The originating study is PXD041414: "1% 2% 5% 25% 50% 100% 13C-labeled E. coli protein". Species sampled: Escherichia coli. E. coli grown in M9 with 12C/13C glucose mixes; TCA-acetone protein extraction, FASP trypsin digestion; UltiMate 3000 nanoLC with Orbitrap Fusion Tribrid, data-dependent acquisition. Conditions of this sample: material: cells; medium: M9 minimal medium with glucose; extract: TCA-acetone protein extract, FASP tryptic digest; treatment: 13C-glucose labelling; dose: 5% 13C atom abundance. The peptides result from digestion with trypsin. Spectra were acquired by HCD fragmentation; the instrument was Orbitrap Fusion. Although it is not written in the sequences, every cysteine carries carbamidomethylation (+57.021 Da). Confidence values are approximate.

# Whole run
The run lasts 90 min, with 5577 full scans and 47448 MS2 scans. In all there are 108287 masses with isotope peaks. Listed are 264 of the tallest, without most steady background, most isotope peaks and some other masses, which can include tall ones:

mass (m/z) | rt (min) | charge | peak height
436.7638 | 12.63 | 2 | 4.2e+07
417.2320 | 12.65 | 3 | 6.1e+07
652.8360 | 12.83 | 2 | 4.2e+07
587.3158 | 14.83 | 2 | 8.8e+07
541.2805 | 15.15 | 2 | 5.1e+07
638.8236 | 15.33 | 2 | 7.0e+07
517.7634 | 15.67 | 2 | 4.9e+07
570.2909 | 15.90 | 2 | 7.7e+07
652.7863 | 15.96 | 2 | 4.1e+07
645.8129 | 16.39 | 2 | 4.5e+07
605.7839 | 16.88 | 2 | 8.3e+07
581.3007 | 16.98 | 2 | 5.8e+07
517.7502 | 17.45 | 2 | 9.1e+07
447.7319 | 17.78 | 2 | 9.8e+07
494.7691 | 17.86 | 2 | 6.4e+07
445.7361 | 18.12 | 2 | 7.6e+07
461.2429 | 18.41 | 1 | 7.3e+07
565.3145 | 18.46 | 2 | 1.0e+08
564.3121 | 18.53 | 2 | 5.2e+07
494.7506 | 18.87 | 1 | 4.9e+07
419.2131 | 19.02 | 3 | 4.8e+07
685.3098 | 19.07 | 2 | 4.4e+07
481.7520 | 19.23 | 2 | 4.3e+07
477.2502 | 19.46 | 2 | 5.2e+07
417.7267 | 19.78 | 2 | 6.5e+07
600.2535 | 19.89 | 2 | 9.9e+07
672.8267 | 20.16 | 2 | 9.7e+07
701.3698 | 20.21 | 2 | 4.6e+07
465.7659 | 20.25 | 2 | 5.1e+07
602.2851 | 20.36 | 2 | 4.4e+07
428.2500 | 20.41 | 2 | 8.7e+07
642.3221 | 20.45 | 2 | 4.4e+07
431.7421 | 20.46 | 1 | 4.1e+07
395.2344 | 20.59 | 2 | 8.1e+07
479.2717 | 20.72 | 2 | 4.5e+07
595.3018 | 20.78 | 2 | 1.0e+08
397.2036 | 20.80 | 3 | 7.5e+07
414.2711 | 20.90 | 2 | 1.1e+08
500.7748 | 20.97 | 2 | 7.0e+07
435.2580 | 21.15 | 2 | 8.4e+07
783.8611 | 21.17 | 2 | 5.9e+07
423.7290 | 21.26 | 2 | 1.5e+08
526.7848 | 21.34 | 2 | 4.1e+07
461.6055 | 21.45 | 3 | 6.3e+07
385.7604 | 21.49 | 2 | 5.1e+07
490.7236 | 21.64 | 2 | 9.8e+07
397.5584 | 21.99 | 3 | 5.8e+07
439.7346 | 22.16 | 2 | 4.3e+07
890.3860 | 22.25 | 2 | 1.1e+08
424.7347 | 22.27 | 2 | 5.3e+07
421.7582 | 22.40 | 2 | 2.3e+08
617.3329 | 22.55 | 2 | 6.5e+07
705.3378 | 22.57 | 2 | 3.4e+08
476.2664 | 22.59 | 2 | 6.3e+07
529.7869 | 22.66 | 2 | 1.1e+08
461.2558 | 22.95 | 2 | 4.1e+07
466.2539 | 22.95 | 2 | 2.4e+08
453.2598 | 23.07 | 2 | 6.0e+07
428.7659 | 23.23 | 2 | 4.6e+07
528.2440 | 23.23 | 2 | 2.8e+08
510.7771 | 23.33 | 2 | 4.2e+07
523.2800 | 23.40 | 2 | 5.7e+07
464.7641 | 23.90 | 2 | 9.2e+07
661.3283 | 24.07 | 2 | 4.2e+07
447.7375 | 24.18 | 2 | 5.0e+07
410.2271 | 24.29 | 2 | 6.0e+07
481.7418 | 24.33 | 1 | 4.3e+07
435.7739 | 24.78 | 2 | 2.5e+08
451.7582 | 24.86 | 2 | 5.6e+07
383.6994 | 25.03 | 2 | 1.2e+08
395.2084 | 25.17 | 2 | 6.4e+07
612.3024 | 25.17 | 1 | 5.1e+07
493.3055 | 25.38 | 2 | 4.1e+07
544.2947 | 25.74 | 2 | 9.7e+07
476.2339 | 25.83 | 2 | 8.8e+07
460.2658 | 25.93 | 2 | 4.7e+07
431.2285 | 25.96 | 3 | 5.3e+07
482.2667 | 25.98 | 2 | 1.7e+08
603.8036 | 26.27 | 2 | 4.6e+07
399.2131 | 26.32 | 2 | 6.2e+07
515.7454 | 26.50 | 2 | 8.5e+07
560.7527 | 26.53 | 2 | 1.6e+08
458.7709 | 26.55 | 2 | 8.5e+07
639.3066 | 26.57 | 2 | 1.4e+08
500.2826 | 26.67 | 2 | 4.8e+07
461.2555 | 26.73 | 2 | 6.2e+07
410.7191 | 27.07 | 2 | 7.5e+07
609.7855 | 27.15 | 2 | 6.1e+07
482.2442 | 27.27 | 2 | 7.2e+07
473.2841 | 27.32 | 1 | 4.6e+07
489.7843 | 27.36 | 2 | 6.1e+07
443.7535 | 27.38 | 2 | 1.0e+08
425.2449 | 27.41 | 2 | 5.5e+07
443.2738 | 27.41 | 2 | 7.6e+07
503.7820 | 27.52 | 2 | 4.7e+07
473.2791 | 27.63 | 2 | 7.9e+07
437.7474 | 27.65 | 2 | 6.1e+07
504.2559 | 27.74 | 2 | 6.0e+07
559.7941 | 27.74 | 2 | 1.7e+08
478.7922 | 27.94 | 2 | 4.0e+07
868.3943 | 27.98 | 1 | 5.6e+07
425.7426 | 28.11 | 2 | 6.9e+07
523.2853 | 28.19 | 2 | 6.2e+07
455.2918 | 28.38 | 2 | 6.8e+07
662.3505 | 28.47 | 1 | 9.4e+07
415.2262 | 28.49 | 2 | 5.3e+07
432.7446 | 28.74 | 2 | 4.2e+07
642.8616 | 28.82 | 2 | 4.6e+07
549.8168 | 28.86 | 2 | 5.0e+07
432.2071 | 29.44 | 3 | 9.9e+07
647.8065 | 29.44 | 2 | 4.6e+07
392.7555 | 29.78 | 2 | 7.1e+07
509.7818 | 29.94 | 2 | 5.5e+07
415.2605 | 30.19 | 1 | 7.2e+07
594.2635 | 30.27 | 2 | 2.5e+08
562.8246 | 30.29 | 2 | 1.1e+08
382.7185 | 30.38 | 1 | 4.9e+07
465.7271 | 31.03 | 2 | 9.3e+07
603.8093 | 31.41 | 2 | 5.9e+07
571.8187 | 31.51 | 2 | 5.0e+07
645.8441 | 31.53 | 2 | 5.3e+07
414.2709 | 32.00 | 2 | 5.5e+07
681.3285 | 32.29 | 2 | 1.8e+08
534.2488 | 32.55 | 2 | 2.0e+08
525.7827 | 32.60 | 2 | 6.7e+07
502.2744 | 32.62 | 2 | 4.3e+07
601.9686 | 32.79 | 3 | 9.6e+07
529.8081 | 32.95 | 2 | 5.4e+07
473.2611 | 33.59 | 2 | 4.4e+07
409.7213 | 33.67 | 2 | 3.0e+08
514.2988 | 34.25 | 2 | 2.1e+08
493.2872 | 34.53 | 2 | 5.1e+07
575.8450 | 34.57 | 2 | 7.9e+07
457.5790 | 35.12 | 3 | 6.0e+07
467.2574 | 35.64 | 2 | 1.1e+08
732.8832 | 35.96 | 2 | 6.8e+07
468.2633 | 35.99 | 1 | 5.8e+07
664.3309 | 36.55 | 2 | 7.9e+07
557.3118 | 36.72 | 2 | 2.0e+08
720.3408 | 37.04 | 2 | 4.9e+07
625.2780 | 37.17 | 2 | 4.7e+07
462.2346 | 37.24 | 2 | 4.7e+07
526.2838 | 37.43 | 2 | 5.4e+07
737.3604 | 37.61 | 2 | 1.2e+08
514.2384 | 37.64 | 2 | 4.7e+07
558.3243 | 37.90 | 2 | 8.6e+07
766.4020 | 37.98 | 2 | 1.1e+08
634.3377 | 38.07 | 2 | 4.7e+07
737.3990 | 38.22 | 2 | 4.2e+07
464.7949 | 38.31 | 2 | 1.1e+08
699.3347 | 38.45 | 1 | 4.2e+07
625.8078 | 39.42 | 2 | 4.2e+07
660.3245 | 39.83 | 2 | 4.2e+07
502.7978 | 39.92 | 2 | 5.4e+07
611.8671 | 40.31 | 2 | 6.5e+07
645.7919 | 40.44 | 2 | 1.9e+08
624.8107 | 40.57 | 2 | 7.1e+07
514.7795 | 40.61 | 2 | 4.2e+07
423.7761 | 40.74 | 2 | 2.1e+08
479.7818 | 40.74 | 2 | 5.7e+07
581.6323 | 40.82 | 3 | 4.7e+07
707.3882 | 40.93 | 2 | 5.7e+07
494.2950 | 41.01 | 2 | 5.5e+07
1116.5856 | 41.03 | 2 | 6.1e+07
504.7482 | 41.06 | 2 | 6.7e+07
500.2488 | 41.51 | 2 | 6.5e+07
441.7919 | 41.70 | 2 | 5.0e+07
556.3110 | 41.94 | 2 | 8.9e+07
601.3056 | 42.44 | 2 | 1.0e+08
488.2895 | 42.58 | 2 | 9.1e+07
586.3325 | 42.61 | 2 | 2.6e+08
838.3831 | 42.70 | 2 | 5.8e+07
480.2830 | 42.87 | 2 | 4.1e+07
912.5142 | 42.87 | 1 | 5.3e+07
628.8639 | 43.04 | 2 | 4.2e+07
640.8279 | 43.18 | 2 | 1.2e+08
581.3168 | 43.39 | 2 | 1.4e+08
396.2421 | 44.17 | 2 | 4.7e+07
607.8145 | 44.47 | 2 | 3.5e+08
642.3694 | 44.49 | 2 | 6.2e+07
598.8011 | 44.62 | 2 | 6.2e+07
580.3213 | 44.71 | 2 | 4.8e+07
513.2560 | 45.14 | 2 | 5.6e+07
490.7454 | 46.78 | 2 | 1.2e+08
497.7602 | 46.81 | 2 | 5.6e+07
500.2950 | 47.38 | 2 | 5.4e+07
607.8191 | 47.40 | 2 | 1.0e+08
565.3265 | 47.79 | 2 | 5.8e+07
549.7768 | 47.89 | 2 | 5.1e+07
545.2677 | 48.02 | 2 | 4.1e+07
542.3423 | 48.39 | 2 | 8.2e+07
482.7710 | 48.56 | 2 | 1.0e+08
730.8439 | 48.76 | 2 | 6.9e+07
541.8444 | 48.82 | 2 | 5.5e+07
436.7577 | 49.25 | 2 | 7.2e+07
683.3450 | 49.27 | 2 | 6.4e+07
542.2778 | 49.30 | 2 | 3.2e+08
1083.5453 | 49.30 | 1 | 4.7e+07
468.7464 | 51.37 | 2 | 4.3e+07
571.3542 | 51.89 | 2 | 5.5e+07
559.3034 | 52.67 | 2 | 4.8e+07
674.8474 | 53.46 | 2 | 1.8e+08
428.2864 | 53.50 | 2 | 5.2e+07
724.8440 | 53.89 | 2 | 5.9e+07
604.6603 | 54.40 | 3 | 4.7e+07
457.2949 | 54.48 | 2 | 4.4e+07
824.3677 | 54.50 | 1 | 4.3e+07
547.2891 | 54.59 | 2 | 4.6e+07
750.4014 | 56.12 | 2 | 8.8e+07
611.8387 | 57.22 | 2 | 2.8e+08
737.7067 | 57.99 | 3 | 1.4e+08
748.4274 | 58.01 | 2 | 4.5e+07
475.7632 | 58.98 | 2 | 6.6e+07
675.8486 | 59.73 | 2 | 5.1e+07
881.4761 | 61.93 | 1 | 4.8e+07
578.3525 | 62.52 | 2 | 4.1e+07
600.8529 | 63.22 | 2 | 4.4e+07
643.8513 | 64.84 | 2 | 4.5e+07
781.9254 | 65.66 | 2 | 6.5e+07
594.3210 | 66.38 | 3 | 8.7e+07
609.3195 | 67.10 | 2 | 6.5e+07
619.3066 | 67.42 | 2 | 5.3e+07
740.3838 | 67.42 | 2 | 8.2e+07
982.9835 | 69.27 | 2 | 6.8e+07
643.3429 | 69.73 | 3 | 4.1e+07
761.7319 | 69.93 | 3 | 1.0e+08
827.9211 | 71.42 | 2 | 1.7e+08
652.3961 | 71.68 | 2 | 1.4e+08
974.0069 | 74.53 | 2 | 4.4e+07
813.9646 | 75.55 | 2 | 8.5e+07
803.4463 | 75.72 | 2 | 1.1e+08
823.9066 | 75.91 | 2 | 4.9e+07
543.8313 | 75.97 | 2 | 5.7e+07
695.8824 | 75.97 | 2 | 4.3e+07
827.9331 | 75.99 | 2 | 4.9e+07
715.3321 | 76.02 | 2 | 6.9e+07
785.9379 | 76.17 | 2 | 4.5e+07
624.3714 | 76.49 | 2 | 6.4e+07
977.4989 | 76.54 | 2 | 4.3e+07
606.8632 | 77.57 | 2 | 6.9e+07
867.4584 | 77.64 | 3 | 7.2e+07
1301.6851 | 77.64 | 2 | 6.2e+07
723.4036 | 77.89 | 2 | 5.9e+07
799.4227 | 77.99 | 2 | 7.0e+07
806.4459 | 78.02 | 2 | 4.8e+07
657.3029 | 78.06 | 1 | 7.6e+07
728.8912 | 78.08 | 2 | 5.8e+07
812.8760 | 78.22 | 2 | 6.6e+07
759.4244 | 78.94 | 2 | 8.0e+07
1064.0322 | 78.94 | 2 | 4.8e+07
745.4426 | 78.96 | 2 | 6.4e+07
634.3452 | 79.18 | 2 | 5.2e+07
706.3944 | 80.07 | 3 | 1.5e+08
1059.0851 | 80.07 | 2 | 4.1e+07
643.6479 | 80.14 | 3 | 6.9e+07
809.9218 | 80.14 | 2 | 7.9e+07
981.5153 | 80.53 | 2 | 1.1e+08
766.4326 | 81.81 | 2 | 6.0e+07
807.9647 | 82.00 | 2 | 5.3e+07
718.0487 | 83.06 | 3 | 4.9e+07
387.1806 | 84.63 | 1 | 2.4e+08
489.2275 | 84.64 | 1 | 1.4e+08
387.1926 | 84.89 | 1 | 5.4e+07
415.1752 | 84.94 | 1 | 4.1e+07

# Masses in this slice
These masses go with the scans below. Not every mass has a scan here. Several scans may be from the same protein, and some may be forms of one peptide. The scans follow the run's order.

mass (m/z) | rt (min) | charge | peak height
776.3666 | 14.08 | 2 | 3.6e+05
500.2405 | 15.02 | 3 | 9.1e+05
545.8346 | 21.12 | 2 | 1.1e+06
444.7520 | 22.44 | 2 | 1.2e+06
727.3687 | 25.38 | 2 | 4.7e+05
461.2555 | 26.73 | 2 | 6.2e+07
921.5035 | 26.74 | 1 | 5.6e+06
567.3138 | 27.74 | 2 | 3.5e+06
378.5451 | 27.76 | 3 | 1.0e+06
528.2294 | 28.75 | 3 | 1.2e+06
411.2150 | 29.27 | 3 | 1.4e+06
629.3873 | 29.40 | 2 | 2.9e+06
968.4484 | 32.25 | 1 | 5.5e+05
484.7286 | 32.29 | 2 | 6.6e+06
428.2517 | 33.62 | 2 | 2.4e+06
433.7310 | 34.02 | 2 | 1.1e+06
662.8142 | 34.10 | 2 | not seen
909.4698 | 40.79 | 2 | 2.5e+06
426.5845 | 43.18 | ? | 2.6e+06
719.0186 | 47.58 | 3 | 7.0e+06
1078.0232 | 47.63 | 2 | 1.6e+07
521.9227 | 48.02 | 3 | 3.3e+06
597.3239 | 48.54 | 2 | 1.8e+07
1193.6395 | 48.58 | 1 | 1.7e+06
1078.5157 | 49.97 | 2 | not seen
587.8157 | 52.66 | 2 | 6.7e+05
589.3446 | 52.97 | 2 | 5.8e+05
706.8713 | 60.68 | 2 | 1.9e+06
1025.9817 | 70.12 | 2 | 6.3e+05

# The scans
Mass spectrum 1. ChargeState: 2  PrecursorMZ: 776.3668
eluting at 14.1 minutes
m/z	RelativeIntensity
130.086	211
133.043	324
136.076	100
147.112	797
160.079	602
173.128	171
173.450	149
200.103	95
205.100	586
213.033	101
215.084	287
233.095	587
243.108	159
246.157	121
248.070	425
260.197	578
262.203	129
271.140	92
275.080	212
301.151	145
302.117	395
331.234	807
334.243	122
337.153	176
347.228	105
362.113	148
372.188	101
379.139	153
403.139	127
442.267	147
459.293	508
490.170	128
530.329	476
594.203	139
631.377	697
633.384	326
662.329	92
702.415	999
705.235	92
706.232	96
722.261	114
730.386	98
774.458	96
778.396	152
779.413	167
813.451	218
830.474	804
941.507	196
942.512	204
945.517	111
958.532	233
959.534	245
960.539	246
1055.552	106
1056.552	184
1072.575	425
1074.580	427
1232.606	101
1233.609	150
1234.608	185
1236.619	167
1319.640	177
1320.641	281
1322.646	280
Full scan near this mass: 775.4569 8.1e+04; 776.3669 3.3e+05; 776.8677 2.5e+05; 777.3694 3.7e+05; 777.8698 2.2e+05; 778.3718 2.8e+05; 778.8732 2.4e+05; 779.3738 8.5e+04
Annotation: y1 at 147.112 | y2 at 260.197 | y3 at 331.234 | y4 at 459.293 | y5 at 530.329 | y6 at 631.377 | y7 at 702.415 | y8 at 830.474 | y9 at 958.532 | y10 at 1072.575 | y11 at 1232.606 | y12 at 1319.640 | b2 at 233.095 | b5 at 594.203 | b6 at 722.261 | y1-NH3 at 130.086 | y4-NH3 at 442.267 | y8-NH3 at 813.451 | y9-NH3 at 941.507 | y10-NH3 at 1055.552 | b2-H2O at 215.084 | b3-H2O at 302.117 | b6-NH3 at 705.235 | a2 at 205.100 | internal-QA at 200.103 | internal-NQ at 243.108 | internal-SC at 248.070 | internal-AQA at 271.140 | internal-CN at 275.080 | internal-QAT at 301.151 | internal-SCN at 362.113 | internal-QATA at 372.188 | internal-CNQ at 403.139 | internal-SCNQ at 490.170 | immonium C(cam) at 133.043 | y9-NH3 M+1 at 942.512 | y9 M+1 at 959.534 | y9 M+2 at 960.539 | y11 M+1 at 1233.609 | y11 M+2 at 1234.608 | y12 M+1 at 1320.641
Candidate: MTSCNQQATAQALK - 99%

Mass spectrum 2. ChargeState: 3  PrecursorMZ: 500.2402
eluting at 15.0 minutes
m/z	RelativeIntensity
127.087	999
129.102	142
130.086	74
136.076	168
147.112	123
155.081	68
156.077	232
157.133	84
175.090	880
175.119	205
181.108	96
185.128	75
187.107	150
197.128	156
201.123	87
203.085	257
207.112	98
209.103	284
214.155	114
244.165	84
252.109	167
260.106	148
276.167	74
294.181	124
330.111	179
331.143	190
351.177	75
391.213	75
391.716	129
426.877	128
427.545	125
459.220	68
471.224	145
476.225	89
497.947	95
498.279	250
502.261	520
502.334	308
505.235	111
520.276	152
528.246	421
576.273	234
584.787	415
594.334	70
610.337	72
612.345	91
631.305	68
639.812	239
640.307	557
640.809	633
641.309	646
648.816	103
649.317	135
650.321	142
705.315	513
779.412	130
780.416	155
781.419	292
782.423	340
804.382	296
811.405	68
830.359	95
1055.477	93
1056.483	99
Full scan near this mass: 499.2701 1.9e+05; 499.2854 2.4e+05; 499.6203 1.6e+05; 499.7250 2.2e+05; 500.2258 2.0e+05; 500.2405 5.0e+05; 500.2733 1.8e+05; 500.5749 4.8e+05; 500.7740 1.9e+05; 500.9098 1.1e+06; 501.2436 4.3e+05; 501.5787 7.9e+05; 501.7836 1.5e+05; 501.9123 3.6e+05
Annotation: y1 at 175.119 | y4 at 505.235 | y5 at 576.273 | y6 at 705.315 | y7 at 804.382 | y8 2+ at 471.224 | y10 at 1055.477 | y10 2+ at 528.246 | y11 2+ at 584.787 | y12 2+ at 648.816 | b2 at 203.085 | b3 at 331.143 | y12-H2O 2+ at 639.812 | y12-NH3 2+ at 640.307 | a2 at 175.090 | internal-GGH at 252.109 | internal-GGHV at 351.177 | y12-NH3 2+ M+1 at 640.809 | y12-NH3 2+ M+2 at 641.309 | y12 2+ M+1 at 649.317 | y10 M+1 at 1056.483
Candidate: AMQLGGHVEASNER - 99%

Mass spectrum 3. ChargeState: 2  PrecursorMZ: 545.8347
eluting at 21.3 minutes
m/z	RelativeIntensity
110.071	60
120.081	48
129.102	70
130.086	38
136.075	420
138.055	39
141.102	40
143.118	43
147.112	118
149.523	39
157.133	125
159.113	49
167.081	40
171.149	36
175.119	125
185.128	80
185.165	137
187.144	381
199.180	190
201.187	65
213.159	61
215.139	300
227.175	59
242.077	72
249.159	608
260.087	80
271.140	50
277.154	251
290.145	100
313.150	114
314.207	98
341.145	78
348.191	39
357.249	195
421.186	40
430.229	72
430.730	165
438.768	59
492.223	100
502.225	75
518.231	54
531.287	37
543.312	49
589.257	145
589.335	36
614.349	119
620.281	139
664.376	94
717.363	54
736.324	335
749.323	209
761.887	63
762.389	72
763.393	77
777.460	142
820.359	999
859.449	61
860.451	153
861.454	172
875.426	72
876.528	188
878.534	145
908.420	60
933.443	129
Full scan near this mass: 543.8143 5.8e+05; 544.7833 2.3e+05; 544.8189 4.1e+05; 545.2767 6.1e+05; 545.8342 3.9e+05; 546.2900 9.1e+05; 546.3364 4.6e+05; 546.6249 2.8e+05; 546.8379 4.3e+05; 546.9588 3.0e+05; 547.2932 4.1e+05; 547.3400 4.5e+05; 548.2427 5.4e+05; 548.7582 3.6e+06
Annotation: y1 at 147.112 | y5 at 664.376 | y6 at 777.460 | y7 at 876.528 | y7 2+ at 438.768 | b2 at 215.139 | b3 at 314.207 | y1-H2O at 129.102 | y1-NH3 at 130.086 | a2 at 187.144 | immonium Y at 136.075
Candidate: TLVLYRPTK - 98%

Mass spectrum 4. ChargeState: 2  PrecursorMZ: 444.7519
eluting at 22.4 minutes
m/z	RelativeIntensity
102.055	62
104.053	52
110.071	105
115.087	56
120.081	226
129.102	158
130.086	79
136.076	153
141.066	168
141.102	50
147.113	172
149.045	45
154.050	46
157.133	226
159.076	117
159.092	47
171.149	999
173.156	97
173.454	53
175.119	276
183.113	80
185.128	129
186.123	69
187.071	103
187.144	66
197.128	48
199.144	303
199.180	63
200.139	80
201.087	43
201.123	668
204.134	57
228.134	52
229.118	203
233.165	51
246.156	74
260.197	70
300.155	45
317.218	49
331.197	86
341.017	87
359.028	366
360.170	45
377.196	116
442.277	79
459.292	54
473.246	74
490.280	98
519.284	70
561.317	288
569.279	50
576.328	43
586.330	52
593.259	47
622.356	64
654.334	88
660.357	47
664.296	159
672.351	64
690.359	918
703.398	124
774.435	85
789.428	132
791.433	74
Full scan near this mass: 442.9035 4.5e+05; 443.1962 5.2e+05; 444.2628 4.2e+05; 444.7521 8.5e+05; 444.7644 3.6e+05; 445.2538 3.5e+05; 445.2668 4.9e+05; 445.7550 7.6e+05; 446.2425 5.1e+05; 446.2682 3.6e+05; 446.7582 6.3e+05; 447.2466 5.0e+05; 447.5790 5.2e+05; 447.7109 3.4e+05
Annotation: y1 at 175.119 | y2 at 246.156 | y3 at 377.196 | y4 at 490.280 | y5 at 561.317 | y6 at 690.359 | y7 at 789.428 | b2 at 199.144 | y3-NH3 at 360.170 | y6-H2O at 672.351 | a2 at 171.149 | internal-VEA at 300.155 | immonium E at 102.055 | immonium M at 104.053
Candidate: VVEALMAR - 99%

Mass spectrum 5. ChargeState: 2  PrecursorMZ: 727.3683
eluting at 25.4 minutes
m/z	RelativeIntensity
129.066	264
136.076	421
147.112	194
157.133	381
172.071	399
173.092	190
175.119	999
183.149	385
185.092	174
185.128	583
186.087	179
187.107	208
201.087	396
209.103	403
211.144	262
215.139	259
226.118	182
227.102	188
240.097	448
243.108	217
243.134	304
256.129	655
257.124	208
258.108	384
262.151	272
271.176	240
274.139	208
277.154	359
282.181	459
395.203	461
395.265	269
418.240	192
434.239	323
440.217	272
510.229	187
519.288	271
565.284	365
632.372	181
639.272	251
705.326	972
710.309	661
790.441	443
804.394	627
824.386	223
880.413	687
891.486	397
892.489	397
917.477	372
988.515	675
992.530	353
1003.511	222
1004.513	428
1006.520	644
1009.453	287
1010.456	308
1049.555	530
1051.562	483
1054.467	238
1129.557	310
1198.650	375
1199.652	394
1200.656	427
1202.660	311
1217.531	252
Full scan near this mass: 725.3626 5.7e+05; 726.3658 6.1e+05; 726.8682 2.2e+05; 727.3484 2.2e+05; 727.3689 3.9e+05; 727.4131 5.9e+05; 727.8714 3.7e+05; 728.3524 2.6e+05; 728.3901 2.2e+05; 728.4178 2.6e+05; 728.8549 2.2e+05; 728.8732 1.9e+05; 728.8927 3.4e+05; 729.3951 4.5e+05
Annotation: y1 at 175.119 | y2 at 262.151 | y4 at 418.240 | y5 at 519.288 | y6 at 632.372 | y8 at 790.441 | y9 at 891.486 | y10 at 992.530 | y11 at 1049.555 | b2 at 187.107 | b3 at 274.139 | b3-H2O at 256.129 | y9 M+1 at 892.489
Candidate: VSSMGTTGTITGVSR - 99%

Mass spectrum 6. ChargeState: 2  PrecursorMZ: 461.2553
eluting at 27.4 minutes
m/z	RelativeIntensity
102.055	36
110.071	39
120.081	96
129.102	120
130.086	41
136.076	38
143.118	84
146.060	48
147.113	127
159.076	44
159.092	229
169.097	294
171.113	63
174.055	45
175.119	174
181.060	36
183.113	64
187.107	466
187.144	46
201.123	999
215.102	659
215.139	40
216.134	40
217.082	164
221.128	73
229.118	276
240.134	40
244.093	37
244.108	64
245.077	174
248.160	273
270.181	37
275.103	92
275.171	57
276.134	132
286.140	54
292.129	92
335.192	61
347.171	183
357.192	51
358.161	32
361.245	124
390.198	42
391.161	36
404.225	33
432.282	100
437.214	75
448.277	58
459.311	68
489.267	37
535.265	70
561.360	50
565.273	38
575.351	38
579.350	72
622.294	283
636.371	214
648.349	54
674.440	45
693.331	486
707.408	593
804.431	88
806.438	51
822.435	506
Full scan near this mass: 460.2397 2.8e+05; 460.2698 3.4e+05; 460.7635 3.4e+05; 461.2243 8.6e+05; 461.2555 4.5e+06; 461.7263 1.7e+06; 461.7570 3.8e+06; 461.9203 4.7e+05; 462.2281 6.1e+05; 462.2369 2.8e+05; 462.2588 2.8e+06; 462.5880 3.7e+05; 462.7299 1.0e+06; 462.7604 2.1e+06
Annotation: y1 at 147.113 | y2 at 248.160 | y3 at 361.245 | y4 at 432.282 | y5 at 579.350 | y6 at 636.371 | y7 at 707.408 | y8 at 822.435 | b2 at 215.102 | b3 at 286.140 | y1-H2O at 129.102 | y1-NH3 at 130.086 | y8-H2O at 804.431 | a2 at 187.107 | internal-DAG at 244.093 | internal-AGF at 276.134 | internal-AGFA at 347.171 | internal-DAGF at 391.161 | immonium F at 120.081
Candidate: VDAGFAITK - 99%

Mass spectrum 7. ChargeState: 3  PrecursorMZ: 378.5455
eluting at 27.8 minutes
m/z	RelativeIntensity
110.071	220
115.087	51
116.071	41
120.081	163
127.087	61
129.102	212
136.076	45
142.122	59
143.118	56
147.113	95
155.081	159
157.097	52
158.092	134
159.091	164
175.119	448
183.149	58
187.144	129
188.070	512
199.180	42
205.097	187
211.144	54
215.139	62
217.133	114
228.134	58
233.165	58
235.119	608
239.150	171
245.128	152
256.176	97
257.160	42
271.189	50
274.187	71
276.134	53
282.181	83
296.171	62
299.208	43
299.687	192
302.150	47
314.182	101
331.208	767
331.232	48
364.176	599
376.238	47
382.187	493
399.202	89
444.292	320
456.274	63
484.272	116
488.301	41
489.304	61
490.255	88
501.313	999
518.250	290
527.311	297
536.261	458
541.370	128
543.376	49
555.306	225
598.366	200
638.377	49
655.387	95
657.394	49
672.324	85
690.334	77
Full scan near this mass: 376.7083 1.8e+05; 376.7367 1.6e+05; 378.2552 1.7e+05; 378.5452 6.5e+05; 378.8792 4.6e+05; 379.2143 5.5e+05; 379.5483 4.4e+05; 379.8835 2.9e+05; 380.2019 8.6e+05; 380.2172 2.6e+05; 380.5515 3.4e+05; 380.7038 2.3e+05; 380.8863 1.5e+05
Annotation: y1 at 175.119 | y2 at 274.187 | y3 at 331.208 | y4 at 444.292 | y5 at 501.313 | y6 at 598.366 | y6 2+ at 299.687 | y7 at 655.387 | b2 at 235.119 | b3 at 382.187 | b5 at 536.261 | b7 at 690.334 | y1-NH3 at 158.092 | y2-H2O at 256.176 | y2-NH3 at 257.160 | y3-NH3 at 314.182 | b3-H2O at 364.176 | b5-H2O at 518.250 | b7-H2O at 672.324 | internal-PG-CO at 127.087 | internal-GV-CO at 129.102 | internal-PG at 155.081 | internal-GV at 157.097 | internal-PF-CO at 217.133 | internal-GLG at 228.134 | internal-PF at 245.128 | internal-FPG at 302.150 | internal-PFPG at 399.202 | immonium H at 110.071 | immonium F at 120.081
Candidate: HPFPGPGLGVR - 99%

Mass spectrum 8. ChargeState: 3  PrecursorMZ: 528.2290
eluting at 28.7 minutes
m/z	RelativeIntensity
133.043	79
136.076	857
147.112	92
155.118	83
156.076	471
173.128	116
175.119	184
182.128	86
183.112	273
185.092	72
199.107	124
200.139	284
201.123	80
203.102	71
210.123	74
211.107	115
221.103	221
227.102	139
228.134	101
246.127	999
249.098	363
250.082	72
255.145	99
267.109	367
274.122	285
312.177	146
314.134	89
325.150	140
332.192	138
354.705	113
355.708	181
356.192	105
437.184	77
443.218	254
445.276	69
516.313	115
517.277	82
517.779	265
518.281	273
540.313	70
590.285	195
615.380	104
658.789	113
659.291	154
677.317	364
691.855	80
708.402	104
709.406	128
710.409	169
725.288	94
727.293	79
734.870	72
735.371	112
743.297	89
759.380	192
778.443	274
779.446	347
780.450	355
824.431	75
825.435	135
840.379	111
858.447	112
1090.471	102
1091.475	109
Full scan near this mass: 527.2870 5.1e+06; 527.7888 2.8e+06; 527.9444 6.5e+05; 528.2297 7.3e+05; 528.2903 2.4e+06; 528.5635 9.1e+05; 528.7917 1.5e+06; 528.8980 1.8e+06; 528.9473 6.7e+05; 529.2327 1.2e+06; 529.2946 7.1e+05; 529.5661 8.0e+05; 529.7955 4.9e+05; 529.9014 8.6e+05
Annotation: y1 at 175.119 | y2 at 312.177 | y3 at 443.218 | y4 at 590.285 | y5 at 677.317 | y6 at 840.379 | y8 at 1090.471 | y10 2+ at 658.789 | b2 at 267.109 | b6 at 743.297 | b2-H2O at 249.098 | b6-H2O at 725.288 | internal-PES at 314.134 | internal-PESYYS at 727.293 | immonium Y at 136.076 | y10 2+ M+1 at 659.291 | y8 M+1 at 1091.475
Candidate: EHPESYYSFMHR - 99%

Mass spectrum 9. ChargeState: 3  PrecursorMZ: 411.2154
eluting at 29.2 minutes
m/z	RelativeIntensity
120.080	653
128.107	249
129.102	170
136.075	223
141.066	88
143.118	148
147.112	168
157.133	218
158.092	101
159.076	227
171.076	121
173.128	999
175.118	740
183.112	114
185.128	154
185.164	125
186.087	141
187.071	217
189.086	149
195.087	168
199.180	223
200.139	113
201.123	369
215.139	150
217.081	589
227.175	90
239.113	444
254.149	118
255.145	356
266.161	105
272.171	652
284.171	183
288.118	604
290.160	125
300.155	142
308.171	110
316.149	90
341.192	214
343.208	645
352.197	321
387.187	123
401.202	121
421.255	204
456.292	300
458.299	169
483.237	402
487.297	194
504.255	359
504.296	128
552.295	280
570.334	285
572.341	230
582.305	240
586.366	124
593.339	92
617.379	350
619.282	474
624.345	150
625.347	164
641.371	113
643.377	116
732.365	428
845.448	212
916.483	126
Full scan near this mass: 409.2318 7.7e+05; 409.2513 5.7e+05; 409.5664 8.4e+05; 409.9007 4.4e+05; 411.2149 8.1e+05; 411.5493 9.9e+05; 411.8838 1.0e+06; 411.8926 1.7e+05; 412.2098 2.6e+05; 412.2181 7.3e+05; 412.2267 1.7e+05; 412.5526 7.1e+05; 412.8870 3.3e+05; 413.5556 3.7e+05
Annotation: y1 at 147.112 | y2 at 284.171 | y3 at 341.192 | y4 at 504.255 | y5 at 619.282 | y6 at 732.365 | y7 at 845.448 | y8 at 916.483 | b2 at 201.123 | b3 at 316.149 | b4 at 387.187 | y1-H2O at 129.102 | y2-H2O at 266.161 | b2-H2O at 183.112 | a2 at 173.128 | internal-TDA at 288.118 | internal-DAL at 300.155 | internal-TDAL at 401.202 | immonium Y at 136.075
Candidate: VTDALLDYGHK - 99%

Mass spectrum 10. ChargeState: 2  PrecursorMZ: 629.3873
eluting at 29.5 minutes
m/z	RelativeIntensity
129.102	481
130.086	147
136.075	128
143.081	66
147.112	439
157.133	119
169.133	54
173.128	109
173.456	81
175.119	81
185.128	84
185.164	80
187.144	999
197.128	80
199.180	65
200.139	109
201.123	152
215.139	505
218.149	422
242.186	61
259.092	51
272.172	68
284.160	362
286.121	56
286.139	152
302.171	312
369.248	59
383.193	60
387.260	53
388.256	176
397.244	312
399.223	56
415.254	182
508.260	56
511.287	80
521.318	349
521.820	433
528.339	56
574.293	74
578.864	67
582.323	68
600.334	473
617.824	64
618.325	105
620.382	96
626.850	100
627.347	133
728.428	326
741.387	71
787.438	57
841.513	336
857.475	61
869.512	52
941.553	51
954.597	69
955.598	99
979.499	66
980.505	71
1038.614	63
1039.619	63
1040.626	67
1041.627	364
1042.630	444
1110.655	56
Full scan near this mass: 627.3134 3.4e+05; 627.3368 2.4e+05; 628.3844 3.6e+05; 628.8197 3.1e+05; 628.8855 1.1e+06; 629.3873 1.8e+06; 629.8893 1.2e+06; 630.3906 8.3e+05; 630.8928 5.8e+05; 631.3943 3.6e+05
Annotation: no ion series assigned
Candidate: unassigned
A peptide near this m/z would explain some peaks: TLSIIKPDAVAK (2+), giving y1 at 147.112 | b2 at 215.139 | y2 at 218.149 | b3 at 302.171 | y4 at 388.256 | b4 at 415.254 | b5 at 528.339 | y6 at 600.334 | y7 at 728.428 | y8 at 841.513 | y9 at 954.597 | b10 at 1038.614 | y10 at 1041.627

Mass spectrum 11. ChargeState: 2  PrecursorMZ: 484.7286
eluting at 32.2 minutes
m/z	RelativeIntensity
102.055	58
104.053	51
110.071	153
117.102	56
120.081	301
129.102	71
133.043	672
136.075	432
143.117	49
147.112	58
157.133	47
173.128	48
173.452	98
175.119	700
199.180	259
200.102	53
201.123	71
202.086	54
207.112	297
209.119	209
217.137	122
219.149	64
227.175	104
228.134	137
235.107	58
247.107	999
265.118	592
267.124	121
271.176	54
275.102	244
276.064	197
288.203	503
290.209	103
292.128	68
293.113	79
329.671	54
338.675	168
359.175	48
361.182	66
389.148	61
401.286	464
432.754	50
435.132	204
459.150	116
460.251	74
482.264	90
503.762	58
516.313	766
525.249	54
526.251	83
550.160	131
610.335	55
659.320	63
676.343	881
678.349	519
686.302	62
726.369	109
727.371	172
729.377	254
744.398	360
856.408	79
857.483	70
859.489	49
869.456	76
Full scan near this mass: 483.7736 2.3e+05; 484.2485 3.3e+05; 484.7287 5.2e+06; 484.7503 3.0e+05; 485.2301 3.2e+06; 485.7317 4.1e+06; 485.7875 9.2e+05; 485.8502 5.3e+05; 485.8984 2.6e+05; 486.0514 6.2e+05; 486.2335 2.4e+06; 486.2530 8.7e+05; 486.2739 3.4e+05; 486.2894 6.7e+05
Annotation: y1 at 175.119 | y2 at 288.203 | y3 at 401.286 | y4 at 516.313 | y5 at 676.343 | y5 2+ at 338.675 | b2 at 293.113 | y2-NH3 at 271.176 | y5-NH3 at 659.320 | y5-H2O 2+ at 329.671 | b2-H2O at 275.102 | b3-H2O at 435.132 | b4-H2O at 550.160 | a1 at 102.055 | a2 at 265.118 | internal-LL-CO at 199.180 | internal-LL at 227.175 | internal-CD at 276.064 | internal-CDL at 389.148 | immonium C(cam) at 133.043 | immonium Y at 136.075
Candidate: EYCDLLR - 99%

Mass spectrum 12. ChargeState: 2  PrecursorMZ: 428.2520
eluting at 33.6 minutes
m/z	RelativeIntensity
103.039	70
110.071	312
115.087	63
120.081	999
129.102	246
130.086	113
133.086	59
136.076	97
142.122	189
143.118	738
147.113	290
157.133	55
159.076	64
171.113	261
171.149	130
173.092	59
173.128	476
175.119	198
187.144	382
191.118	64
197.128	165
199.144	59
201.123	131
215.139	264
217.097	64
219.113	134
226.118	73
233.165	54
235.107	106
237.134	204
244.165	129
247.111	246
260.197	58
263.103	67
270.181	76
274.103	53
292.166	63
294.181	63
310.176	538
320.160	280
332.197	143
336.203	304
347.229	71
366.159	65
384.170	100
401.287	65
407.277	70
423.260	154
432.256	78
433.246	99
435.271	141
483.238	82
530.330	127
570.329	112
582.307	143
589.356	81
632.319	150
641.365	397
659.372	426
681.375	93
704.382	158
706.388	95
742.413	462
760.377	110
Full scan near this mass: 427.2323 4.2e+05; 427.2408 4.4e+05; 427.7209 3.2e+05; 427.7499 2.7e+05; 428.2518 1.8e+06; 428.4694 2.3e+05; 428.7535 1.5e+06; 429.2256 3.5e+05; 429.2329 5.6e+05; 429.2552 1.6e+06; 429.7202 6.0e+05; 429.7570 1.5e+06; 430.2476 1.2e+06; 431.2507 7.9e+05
Annotation: y1 at 147.113 | y2 at 310.176 | y3 at 423.260 | y4 at 570.329 | y5 at 641.365 | y6 at 742.413 | b2 at 215.139 | b4 at 433.246 | y1-H2O at 129.102 | y1-NH3 at 130.086 | y2-H2O at 292.166 | b2-H2O at 197.128 | a2 at 187.144 | internal-TAF at 320.160 | internal-AFI at 332.197 | immonium F at 120.081 | immonium Y at 136.076
Candidate: ITAFIYK - 99%

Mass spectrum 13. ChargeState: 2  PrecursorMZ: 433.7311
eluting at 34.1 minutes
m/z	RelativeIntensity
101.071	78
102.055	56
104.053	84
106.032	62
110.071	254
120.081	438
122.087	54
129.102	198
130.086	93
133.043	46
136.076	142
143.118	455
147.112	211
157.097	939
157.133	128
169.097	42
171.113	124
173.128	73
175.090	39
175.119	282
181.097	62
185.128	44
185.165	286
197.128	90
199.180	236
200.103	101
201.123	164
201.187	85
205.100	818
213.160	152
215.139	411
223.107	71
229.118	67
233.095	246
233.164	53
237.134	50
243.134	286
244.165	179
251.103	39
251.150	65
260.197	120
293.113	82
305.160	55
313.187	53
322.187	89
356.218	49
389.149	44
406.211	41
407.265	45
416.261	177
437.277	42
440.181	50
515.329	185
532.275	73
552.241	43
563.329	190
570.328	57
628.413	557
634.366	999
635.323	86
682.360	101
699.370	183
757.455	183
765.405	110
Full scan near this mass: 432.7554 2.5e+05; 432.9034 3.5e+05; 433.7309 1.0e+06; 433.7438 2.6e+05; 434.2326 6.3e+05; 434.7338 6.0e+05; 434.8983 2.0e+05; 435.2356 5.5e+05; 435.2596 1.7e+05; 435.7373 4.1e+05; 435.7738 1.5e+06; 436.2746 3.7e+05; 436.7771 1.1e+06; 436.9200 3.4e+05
Annotation: y1 at 175.119 | y2 at 322.187 | y4 at 563.329 | y5 at 634.366 | y6 at 765.405 | b2 at 233.095 | y2-NH3 at 305.160 | a2 at 205.100 | internal-AQL at 313.187 | immonium Q at 101.071 | immonium M at 104.053 | immonium F at 120.081
Candidate: TMAQLFR - 98%

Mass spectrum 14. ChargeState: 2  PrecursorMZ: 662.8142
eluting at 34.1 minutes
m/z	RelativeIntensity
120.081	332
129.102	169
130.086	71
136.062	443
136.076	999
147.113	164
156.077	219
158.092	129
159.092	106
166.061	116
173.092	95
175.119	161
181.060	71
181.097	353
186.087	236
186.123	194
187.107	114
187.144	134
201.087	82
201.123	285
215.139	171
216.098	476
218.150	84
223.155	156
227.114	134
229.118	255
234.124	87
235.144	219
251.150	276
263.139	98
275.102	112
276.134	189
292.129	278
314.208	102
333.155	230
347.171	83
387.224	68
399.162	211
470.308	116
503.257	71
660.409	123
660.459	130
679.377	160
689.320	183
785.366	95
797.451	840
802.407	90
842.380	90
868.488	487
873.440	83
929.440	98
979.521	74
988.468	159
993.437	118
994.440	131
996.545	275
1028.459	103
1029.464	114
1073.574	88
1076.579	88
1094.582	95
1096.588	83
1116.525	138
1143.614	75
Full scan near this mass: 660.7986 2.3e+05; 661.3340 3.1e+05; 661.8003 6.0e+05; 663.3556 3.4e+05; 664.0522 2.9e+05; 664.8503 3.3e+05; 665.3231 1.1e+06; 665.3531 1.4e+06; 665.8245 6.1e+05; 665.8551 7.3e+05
Annotation: y1 at 147.113 | y9 at 993.437 | b2 at 216.098 | b10 at 1028.459 | y1-H2O at 129.102 | y1-NH3 at 130.086 | y9-CH4SO at 929.440 | y9 M+1 at 994.440 | b10 M+1 at 1029.464
Candidate: SQLPGMVEDAM[Oxidation]K picked at isotope +3 - 25%; alternatively SQLPGM[Oxidation]VEDAMK picked at isotope +3 - 20%
The site of the modification is ambiguous.

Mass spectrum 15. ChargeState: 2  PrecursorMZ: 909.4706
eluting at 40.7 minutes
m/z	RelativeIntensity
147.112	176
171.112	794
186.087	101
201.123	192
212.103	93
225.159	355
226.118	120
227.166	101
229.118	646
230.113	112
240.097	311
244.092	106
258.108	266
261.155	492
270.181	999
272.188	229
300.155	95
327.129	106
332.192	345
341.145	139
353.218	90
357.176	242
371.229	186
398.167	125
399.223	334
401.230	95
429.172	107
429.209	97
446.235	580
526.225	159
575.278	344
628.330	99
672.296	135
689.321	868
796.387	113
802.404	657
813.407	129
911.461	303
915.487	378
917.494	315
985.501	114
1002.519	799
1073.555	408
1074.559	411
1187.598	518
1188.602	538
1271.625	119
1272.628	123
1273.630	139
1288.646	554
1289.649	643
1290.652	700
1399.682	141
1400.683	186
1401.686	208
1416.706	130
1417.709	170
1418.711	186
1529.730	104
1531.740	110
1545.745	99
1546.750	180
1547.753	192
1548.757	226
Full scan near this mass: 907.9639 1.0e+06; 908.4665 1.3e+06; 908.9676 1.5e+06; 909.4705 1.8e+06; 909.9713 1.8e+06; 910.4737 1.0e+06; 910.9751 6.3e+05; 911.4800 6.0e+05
Annotation: no ion series assigned
Candidate: unassigned
A peptide near this m/z would explain some peaks: GLVEQTNASLLNENANK (2+), giving y1 at 147.112 | b2 at 171.112 | y2 at 261.155 | b3 at 270.181 | y3 at 332.192 | b4 at 399.223 | y4 at 446.235 | y5 at 575.278 | b6 at 628.330 | y6 at 689.321 | y7 at 802.404 | b8 at 813.407 | y8 at 915.487 | y9 at 1002.519 | y10 at 1073.555 | y11 at 1187.598 | y12 at 1288.646 | y13 at 1416.706 | y14 at 1545.745

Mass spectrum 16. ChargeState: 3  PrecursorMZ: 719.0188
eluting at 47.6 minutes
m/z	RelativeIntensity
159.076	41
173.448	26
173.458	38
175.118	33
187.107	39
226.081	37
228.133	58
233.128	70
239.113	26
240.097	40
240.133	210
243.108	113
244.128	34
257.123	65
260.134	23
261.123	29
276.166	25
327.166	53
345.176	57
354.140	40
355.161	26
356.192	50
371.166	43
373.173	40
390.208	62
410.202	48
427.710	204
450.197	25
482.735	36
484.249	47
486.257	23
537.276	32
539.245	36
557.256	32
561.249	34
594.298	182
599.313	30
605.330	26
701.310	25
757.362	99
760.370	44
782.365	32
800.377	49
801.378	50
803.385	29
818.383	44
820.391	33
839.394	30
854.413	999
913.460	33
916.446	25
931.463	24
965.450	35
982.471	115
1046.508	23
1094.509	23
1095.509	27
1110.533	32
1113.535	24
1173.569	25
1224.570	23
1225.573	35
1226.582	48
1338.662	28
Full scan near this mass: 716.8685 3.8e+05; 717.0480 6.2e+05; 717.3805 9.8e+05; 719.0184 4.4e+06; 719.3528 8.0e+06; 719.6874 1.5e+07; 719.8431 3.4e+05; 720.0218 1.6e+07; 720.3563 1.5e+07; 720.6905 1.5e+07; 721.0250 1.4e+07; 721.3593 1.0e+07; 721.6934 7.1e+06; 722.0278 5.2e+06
Annotation: y1 at 175.118 | y2 at 276.166 | y3 at 390.208 | y4 at 537.276 | y5 at 594.298 | y6 at 757.362 | y7 at 854.413 | y7 2+ at 427.710 | y8 at 982.471 | y9 at 1110.533 | y10 at 1224.570 | b2 at 159.076 | b4 at 345.176 | b9 at 818.383 | b10 at 931.463 | b12 at 1173.569 | y4-H2O 2+ at 260.134 | y8-NH3 at 965.450 | y8-H2O 2+ at 482.735 | b3-H2O at 240.133 | b4-H2O at 327.166 | b6-H2O at 557.256 | b8-H2O at 701.310 | b9-H2O at 800.377 | b10-H2O at 913.460 | internal-VS at 187.107 | internal-LN at 228.133 | internal-PY-CO at 233.128 | internal-NQ at 243.108 | internal-SGV at 244.128 | internal-QQ at 257.123 | internal-PY at 261.123 | internal-LNQ at 356.192 | internal-NQQ at 371.166 | internal-ESGV at 373.173 | internal-LNQQ at 484.249 | b9-H2O M+1 at 801.378
Candidate: GTVSTESGVLNQQPYGFNTR - 99%

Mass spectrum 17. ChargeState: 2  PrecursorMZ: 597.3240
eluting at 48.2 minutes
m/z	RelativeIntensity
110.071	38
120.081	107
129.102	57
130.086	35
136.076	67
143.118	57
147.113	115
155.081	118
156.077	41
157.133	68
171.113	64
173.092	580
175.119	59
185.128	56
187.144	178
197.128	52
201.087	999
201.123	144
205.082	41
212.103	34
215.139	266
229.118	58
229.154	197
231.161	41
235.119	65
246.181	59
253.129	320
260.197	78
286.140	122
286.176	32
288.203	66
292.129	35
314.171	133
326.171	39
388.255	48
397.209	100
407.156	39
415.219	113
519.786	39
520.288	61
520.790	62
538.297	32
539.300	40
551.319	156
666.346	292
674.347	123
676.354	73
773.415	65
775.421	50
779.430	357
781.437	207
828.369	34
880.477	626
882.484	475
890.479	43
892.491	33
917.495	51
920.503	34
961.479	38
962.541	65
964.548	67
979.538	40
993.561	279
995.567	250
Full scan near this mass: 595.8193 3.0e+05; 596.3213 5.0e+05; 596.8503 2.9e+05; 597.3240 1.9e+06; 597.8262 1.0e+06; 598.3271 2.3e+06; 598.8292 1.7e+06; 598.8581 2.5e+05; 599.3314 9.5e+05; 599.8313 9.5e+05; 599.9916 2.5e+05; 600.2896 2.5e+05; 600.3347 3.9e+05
Annotation: y1 at 147.113 | y2 at 260.197 | y3 at 388.255 | y4 at 551.319 | y5 at 666.346 | y6 at 779.430 | y7 at 880.477 | y8 at 993.561 | b2 at 201.087 | b3 at 314.171 | b4 at 415.219 | y1-H2O at 129.102 | y1-NH3 at 130.086 | b4-H2O at 397.209 | a2 at 173.092 | a3 at 286.176 | internal-IT-CO at 187.144 | internal-IT-H2O at 197.128 | internal-LD-CO at 201.123 | internal-IT at 215.139 | internal-LD at 229.118 | internal-YQ at 292.129 | internal-DYQ at 407.156 | immonium Y at 136.076
Candidate: AEITLDYQLK - 99%

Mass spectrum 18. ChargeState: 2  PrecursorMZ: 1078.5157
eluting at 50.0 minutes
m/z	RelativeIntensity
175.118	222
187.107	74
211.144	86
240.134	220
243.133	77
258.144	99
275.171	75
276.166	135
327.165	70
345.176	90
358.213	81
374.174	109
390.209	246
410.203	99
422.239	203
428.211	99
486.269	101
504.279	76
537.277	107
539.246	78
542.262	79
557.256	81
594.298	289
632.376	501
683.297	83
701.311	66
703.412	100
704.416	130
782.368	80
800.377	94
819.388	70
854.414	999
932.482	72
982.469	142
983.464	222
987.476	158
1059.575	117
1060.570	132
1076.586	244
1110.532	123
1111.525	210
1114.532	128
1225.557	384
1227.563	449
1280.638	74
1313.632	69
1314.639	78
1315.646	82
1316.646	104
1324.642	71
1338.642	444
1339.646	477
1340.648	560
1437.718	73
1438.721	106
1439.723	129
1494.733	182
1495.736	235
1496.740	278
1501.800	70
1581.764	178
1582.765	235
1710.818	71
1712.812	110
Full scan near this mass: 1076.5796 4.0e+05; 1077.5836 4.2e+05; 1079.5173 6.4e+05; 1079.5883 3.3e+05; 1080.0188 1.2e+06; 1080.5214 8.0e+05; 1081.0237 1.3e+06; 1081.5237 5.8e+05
Against scan 16, this peptide measures about 0.98 Da heavier. The peaks in common include scan 16's y1, y2, y3, y4, y5, y7, y8 and y9. Moved by the same mass: scan 16's y10 to 1225.557.
Annotation: y1 at 175.118 | y2 at 276.166 | y3 at 390.209 | y4 at 537.277 | y5 at 594.298 | y7 at 854.414 | y8 at 982.469 | y9 at 1110.532 | y10 at 1225.557 | y11 at 1338.642 | y12 at 1437.718 | y13 at 1494.733 | y14 at 1581.764 | y15 at 1710.818 | b3 at 258.144 | b4 at 345.176 | b3-H2O at 240.134 | b4-H2O at 327.165 | b5-H2O at 428.211 | b6-H2O at 557.256 | b8-H2O at 701.311 | b9-H2O at 800.377 | internal-VS at 187.107 | y11 M+1 at 1339.646 | y11 M+2 at 1340.648 | y12 M+1 at 1438.721 | y12 M+2 at 1439.723 | y13 M+1 at 1495.736 | y13 M+2 at 1496.740 | y14 M+1 at 1582.765
Candidate: GTVSTESGVLN[Deamidated]QQPYGFNTR - 75%; alternatively GTVSTESGVLNQ[Deamidated]QPYGFNTR - 15%; alternatively GTVSTESGVLNQQ[Deamidated]PYGFNTR - 10%
The site of the modification is ambiguous.

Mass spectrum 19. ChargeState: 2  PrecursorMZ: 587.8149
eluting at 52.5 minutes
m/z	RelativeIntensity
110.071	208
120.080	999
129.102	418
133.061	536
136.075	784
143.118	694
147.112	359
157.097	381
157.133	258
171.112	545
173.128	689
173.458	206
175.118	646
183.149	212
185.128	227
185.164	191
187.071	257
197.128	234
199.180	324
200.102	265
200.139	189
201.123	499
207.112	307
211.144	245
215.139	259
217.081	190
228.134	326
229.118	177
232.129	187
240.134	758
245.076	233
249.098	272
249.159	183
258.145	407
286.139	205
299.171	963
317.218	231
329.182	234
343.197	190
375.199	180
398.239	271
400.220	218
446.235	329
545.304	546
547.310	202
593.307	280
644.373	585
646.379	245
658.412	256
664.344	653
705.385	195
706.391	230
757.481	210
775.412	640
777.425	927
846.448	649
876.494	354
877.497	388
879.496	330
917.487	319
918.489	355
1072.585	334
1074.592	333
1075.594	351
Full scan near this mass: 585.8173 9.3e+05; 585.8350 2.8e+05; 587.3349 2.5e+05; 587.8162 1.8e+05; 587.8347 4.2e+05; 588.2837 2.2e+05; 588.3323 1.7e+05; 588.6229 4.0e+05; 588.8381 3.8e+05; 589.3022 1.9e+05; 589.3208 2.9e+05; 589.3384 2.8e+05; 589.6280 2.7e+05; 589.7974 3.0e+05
Annotation: y1 at 175.118 | y3 at 375.199 | y4 at 446.235 | y5 at 545.304 | y6 at 644.373 | y7 at 775.412 | y8 at 846.448 | y9 at 917.487 | b3 at 258.145 | b4 at 329.182 | b5 at 400.220 | b3-H2O at 240.134 | internal-SLAA at 343.197 | y9 M+1 at 918.489
Candidate: GSLAAMVVAAER - 99%
Apparently also in the isolation window: VGEEVEIVGIK (2+), giving y1 at 147.112 | b2 at 157.097 | b3 at 286.139 | y3 at 317.218 | y6 at 658.412 | y7 at 757.481 | y10 at 1072.585

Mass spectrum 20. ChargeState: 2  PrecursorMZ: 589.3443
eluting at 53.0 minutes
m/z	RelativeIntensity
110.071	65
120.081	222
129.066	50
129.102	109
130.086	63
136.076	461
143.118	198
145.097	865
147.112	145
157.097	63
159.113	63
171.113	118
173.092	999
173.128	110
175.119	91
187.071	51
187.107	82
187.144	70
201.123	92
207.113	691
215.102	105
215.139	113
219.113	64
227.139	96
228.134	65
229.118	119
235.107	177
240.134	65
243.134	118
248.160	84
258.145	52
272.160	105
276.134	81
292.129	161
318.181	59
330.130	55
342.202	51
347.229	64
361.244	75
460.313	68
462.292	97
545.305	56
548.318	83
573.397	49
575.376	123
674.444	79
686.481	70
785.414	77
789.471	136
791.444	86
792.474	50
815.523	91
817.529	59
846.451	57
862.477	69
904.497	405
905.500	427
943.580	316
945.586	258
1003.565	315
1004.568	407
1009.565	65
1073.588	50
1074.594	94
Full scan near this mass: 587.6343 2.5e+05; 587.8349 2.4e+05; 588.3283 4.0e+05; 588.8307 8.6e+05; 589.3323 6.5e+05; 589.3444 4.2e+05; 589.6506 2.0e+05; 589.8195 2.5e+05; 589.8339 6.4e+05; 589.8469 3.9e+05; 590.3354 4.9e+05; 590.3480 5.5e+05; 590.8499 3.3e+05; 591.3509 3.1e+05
Annotation: y1 at 147.112 | y2 at 248.160 | y3 at 347.229 | y4 at 460.313 | y5 at 573.397 | y6 at 686.481 | y7 at 815.523 | y9 at 943.580 | b2 at 235.107 | b3 at 292.129 | y1-H2O at 129.102 | y1-NH3 at 130.086 | a2 at 207.113 | immonium Y at 136.076
Candidate: AYGAELILVTK - 99%

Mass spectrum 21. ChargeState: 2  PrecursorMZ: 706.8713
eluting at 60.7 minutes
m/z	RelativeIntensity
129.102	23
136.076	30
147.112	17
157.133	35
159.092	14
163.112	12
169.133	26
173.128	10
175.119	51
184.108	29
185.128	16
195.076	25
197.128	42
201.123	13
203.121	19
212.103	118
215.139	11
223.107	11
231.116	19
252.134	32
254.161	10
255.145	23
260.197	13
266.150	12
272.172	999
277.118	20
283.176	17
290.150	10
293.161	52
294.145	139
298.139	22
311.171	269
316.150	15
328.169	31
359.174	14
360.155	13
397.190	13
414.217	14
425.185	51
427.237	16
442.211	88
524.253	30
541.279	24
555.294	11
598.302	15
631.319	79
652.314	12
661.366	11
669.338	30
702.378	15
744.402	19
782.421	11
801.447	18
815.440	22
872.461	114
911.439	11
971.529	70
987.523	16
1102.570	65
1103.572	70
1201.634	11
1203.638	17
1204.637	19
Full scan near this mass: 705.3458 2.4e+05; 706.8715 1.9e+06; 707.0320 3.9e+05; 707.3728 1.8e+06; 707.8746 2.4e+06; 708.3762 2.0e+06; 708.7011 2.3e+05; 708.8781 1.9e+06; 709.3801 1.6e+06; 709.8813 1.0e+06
Annotation: y1 at 175.119 | y2 at 272.172 | y5 at 631.319 | y6 at 744.402 | y7 at 815.440 | y8 at 872.461 | y9 at 971.529 | y10 at 1102.570 | y11 at 1201.634 | b2 at 212.103 | b3 at 311.171 | b4 at 442.211 | b5 at 541.279 | b6 at 598.302 | b7 at 669.338 | b8 at 782.421 | y2-H2O at 254.161 | y2-NH3 at 255.145 | b2-NH3 at 195.076 | b3-H2O at 293.161 | b3-NH3 at 294.145 | b4-NH3 at 425.185 | b5-NH3 at 524.253 | b7-NH3 at 652.314 | a2 at 184.108 | a3 at 283.176 | a4 at 414.217 | internal-AI-CO at 157.133 | internal-PV-CO at 169.133 | internal-AI at 185.128 | internal-PV at 197.128 | internal-VM-CO at 203.121 | internal-VM at 231.116 | internal-PVM at 328.169 | internal-MVGA at 359.174 | internal-PFD at 360.155 | internal-PVMV at 427.237 | internal-PVMVGA at 555.294 | y10 M+1 at 1103.572
Candidate: NPVMVGAIPFDPR - 99%

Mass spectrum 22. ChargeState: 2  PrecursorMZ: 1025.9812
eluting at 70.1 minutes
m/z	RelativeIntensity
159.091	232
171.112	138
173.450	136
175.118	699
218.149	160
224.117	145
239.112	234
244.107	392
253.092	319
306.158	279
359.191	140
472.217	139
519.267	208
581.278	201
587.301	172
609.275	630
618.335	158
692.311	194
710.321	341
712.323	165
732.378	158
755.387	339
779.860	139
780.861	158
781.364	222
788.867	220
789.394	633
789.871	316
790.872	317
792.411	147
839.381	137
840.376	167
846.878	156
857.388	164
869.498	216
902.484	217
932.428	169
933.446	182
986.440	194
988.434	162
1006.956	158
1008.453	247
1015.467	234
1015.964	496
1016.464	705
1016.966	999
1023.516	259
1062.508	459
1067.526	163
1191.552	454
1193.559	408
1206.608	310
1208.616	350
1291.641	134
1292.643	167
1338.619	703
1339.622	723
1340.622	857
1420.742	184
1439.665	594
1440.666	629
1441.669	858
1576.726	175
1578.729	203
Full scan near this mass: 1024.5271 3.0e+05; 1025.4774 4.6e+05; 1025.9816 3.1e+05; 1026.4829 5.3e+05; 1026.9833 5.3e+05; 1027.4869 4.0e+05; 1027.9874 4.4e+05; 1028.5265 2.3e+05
Annotation: y1 at 175.118 | y2 at 306.158 | y4 at 519.267 | y5 at 618.335 | y6 at 732.378 | y7 at 789.394 | y8 at 902.484 | y9 at 1062.508 | y10 at 1191.552 | y11 at 1338.619 | y12 at 1439.665 | y13 at 1576.726 | y13 2+ at 788.867 | b2 at 244.107 | b4 at 472.217 | b5 at 609.275 | b6 at 710.321 | b7 at 857.388 | y13-H2O 2+ at 779.860 | b6-H2O at 692.311 | b7-H2O at 839.381 | a5 at 581.278 | precursor-H2O 2+ at 1015.467 | precursor-NH3 2+ at 1015.964 | internal-GI at 171.112 | internal-HT at 239.112 | internal-DH at 253.092 | immonium W at 159.091 | b7-H2O M+1 at 840.376 | precursor-NH3 2+ M+1 at 1016.464 | precursor-NH3 2+ M+2 at 1016.966 | y11 M+1 at 1339.622 | y11 M+2 at 1340.622 | y12 M+1 at 1440.666 | y12 M+2 at 1441.669
Candidate: WGIDHTFECIGNVNVMR picked at isotope +3 - 99%

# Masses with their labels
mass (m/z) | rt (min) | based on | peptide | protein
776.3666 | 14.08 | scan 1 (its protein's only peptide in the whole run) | MTSCNQQATAQALK | psiF (rests on one peptide)
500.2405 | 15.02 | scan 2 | AMQLGGHVEASNER | guaA
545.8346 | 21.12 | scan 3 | TLVLYRPTK | yhbY
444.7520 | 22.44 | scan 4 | VVEALMAR | dapE
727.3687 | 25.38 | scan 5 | VSSMGTTGTITGVSR | cysM
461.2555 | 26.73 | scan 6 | VDAGFAITK | osmC
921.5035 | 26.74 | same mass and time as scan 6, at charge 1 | VDAGFAITK | osmC
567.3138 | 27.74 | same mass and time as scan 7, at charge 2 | HPFPGPGLGVR | guaA
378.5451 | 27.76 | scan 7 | HPFPGPGLGVR | guaA
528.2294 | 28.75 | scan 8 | EHPESYYSFMHR | nagB
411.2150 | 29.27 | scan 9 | VTDALLDYGHK | argP
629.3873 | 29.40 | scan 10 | no label | -
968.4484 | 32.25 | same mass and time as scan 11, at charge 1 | EYCDLLR | guaA
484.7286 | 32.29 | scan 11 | EYCDLLR | guaA
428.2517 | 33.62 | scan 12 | ITAFIYK | ydgH
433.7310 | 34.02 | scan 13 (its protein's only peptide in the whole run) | TMAQLFR | ytfB (rests on one peptide)
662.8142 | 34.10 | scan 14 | SQLPGMVEDAM[Oxidation]K picked at isotope +3 (only a guess) | frmA, if the peptide is right
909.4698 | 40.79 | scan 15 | no label | -
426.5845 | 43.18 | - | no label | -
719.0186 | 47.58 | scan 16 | GTVSTESGVLNQQPYGFNTR | osmC
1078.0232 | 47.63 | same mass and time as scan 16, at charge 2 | GTVSTESGVLNQQPYGFNTR | osmC
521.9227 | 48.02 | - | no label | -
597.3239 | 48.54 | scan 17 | AEITLDYQLK | osmC
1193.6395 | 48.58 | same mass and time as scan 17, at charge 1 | AEITLDYQLK | osmC
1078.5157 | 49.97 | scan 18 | GTVSTESGVLN[Deamidated]QQPYGFNTR (site uncertain) | osmC
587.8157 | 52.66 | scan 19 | GSLAAMVVAAER | dapE
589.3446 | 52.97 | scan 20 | AYGAELILVTK | cysM
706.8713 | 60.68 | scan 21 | NPVMVGAIPFDPR | entC
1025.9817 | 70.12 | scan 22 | WGIDHTFECIGNVNVMR picked at isotope +3 | frmA

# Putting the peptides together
- Scans 2, 7 and 11: 3 peptides of GMP synthase [glutamine-hydrolyzing] (guaA, P64295). These scans cover residues 93-106, 401-411 and 419-425 of its 525 residues.
- Scans 4 and 19: 2 peptides of Succinyl-diaminopimelate desuccinylase (dapE, P0AED7). These scans cover residues 102-113 and 144-151 of its 375 residues.
- Scans 5 and 20: 2 peptides of Cysteine synthase B (cysM, P16703). These scans cover residues 105-115 and 170-184 of its 303 residues.
- Scans 6, 16, 17 and 18: 3 peptides of Peroxiredoxin OsmC (osmC, P0C0L2). These scans cover residues 20-39, 89-97 and 133-142 of its 143 residues.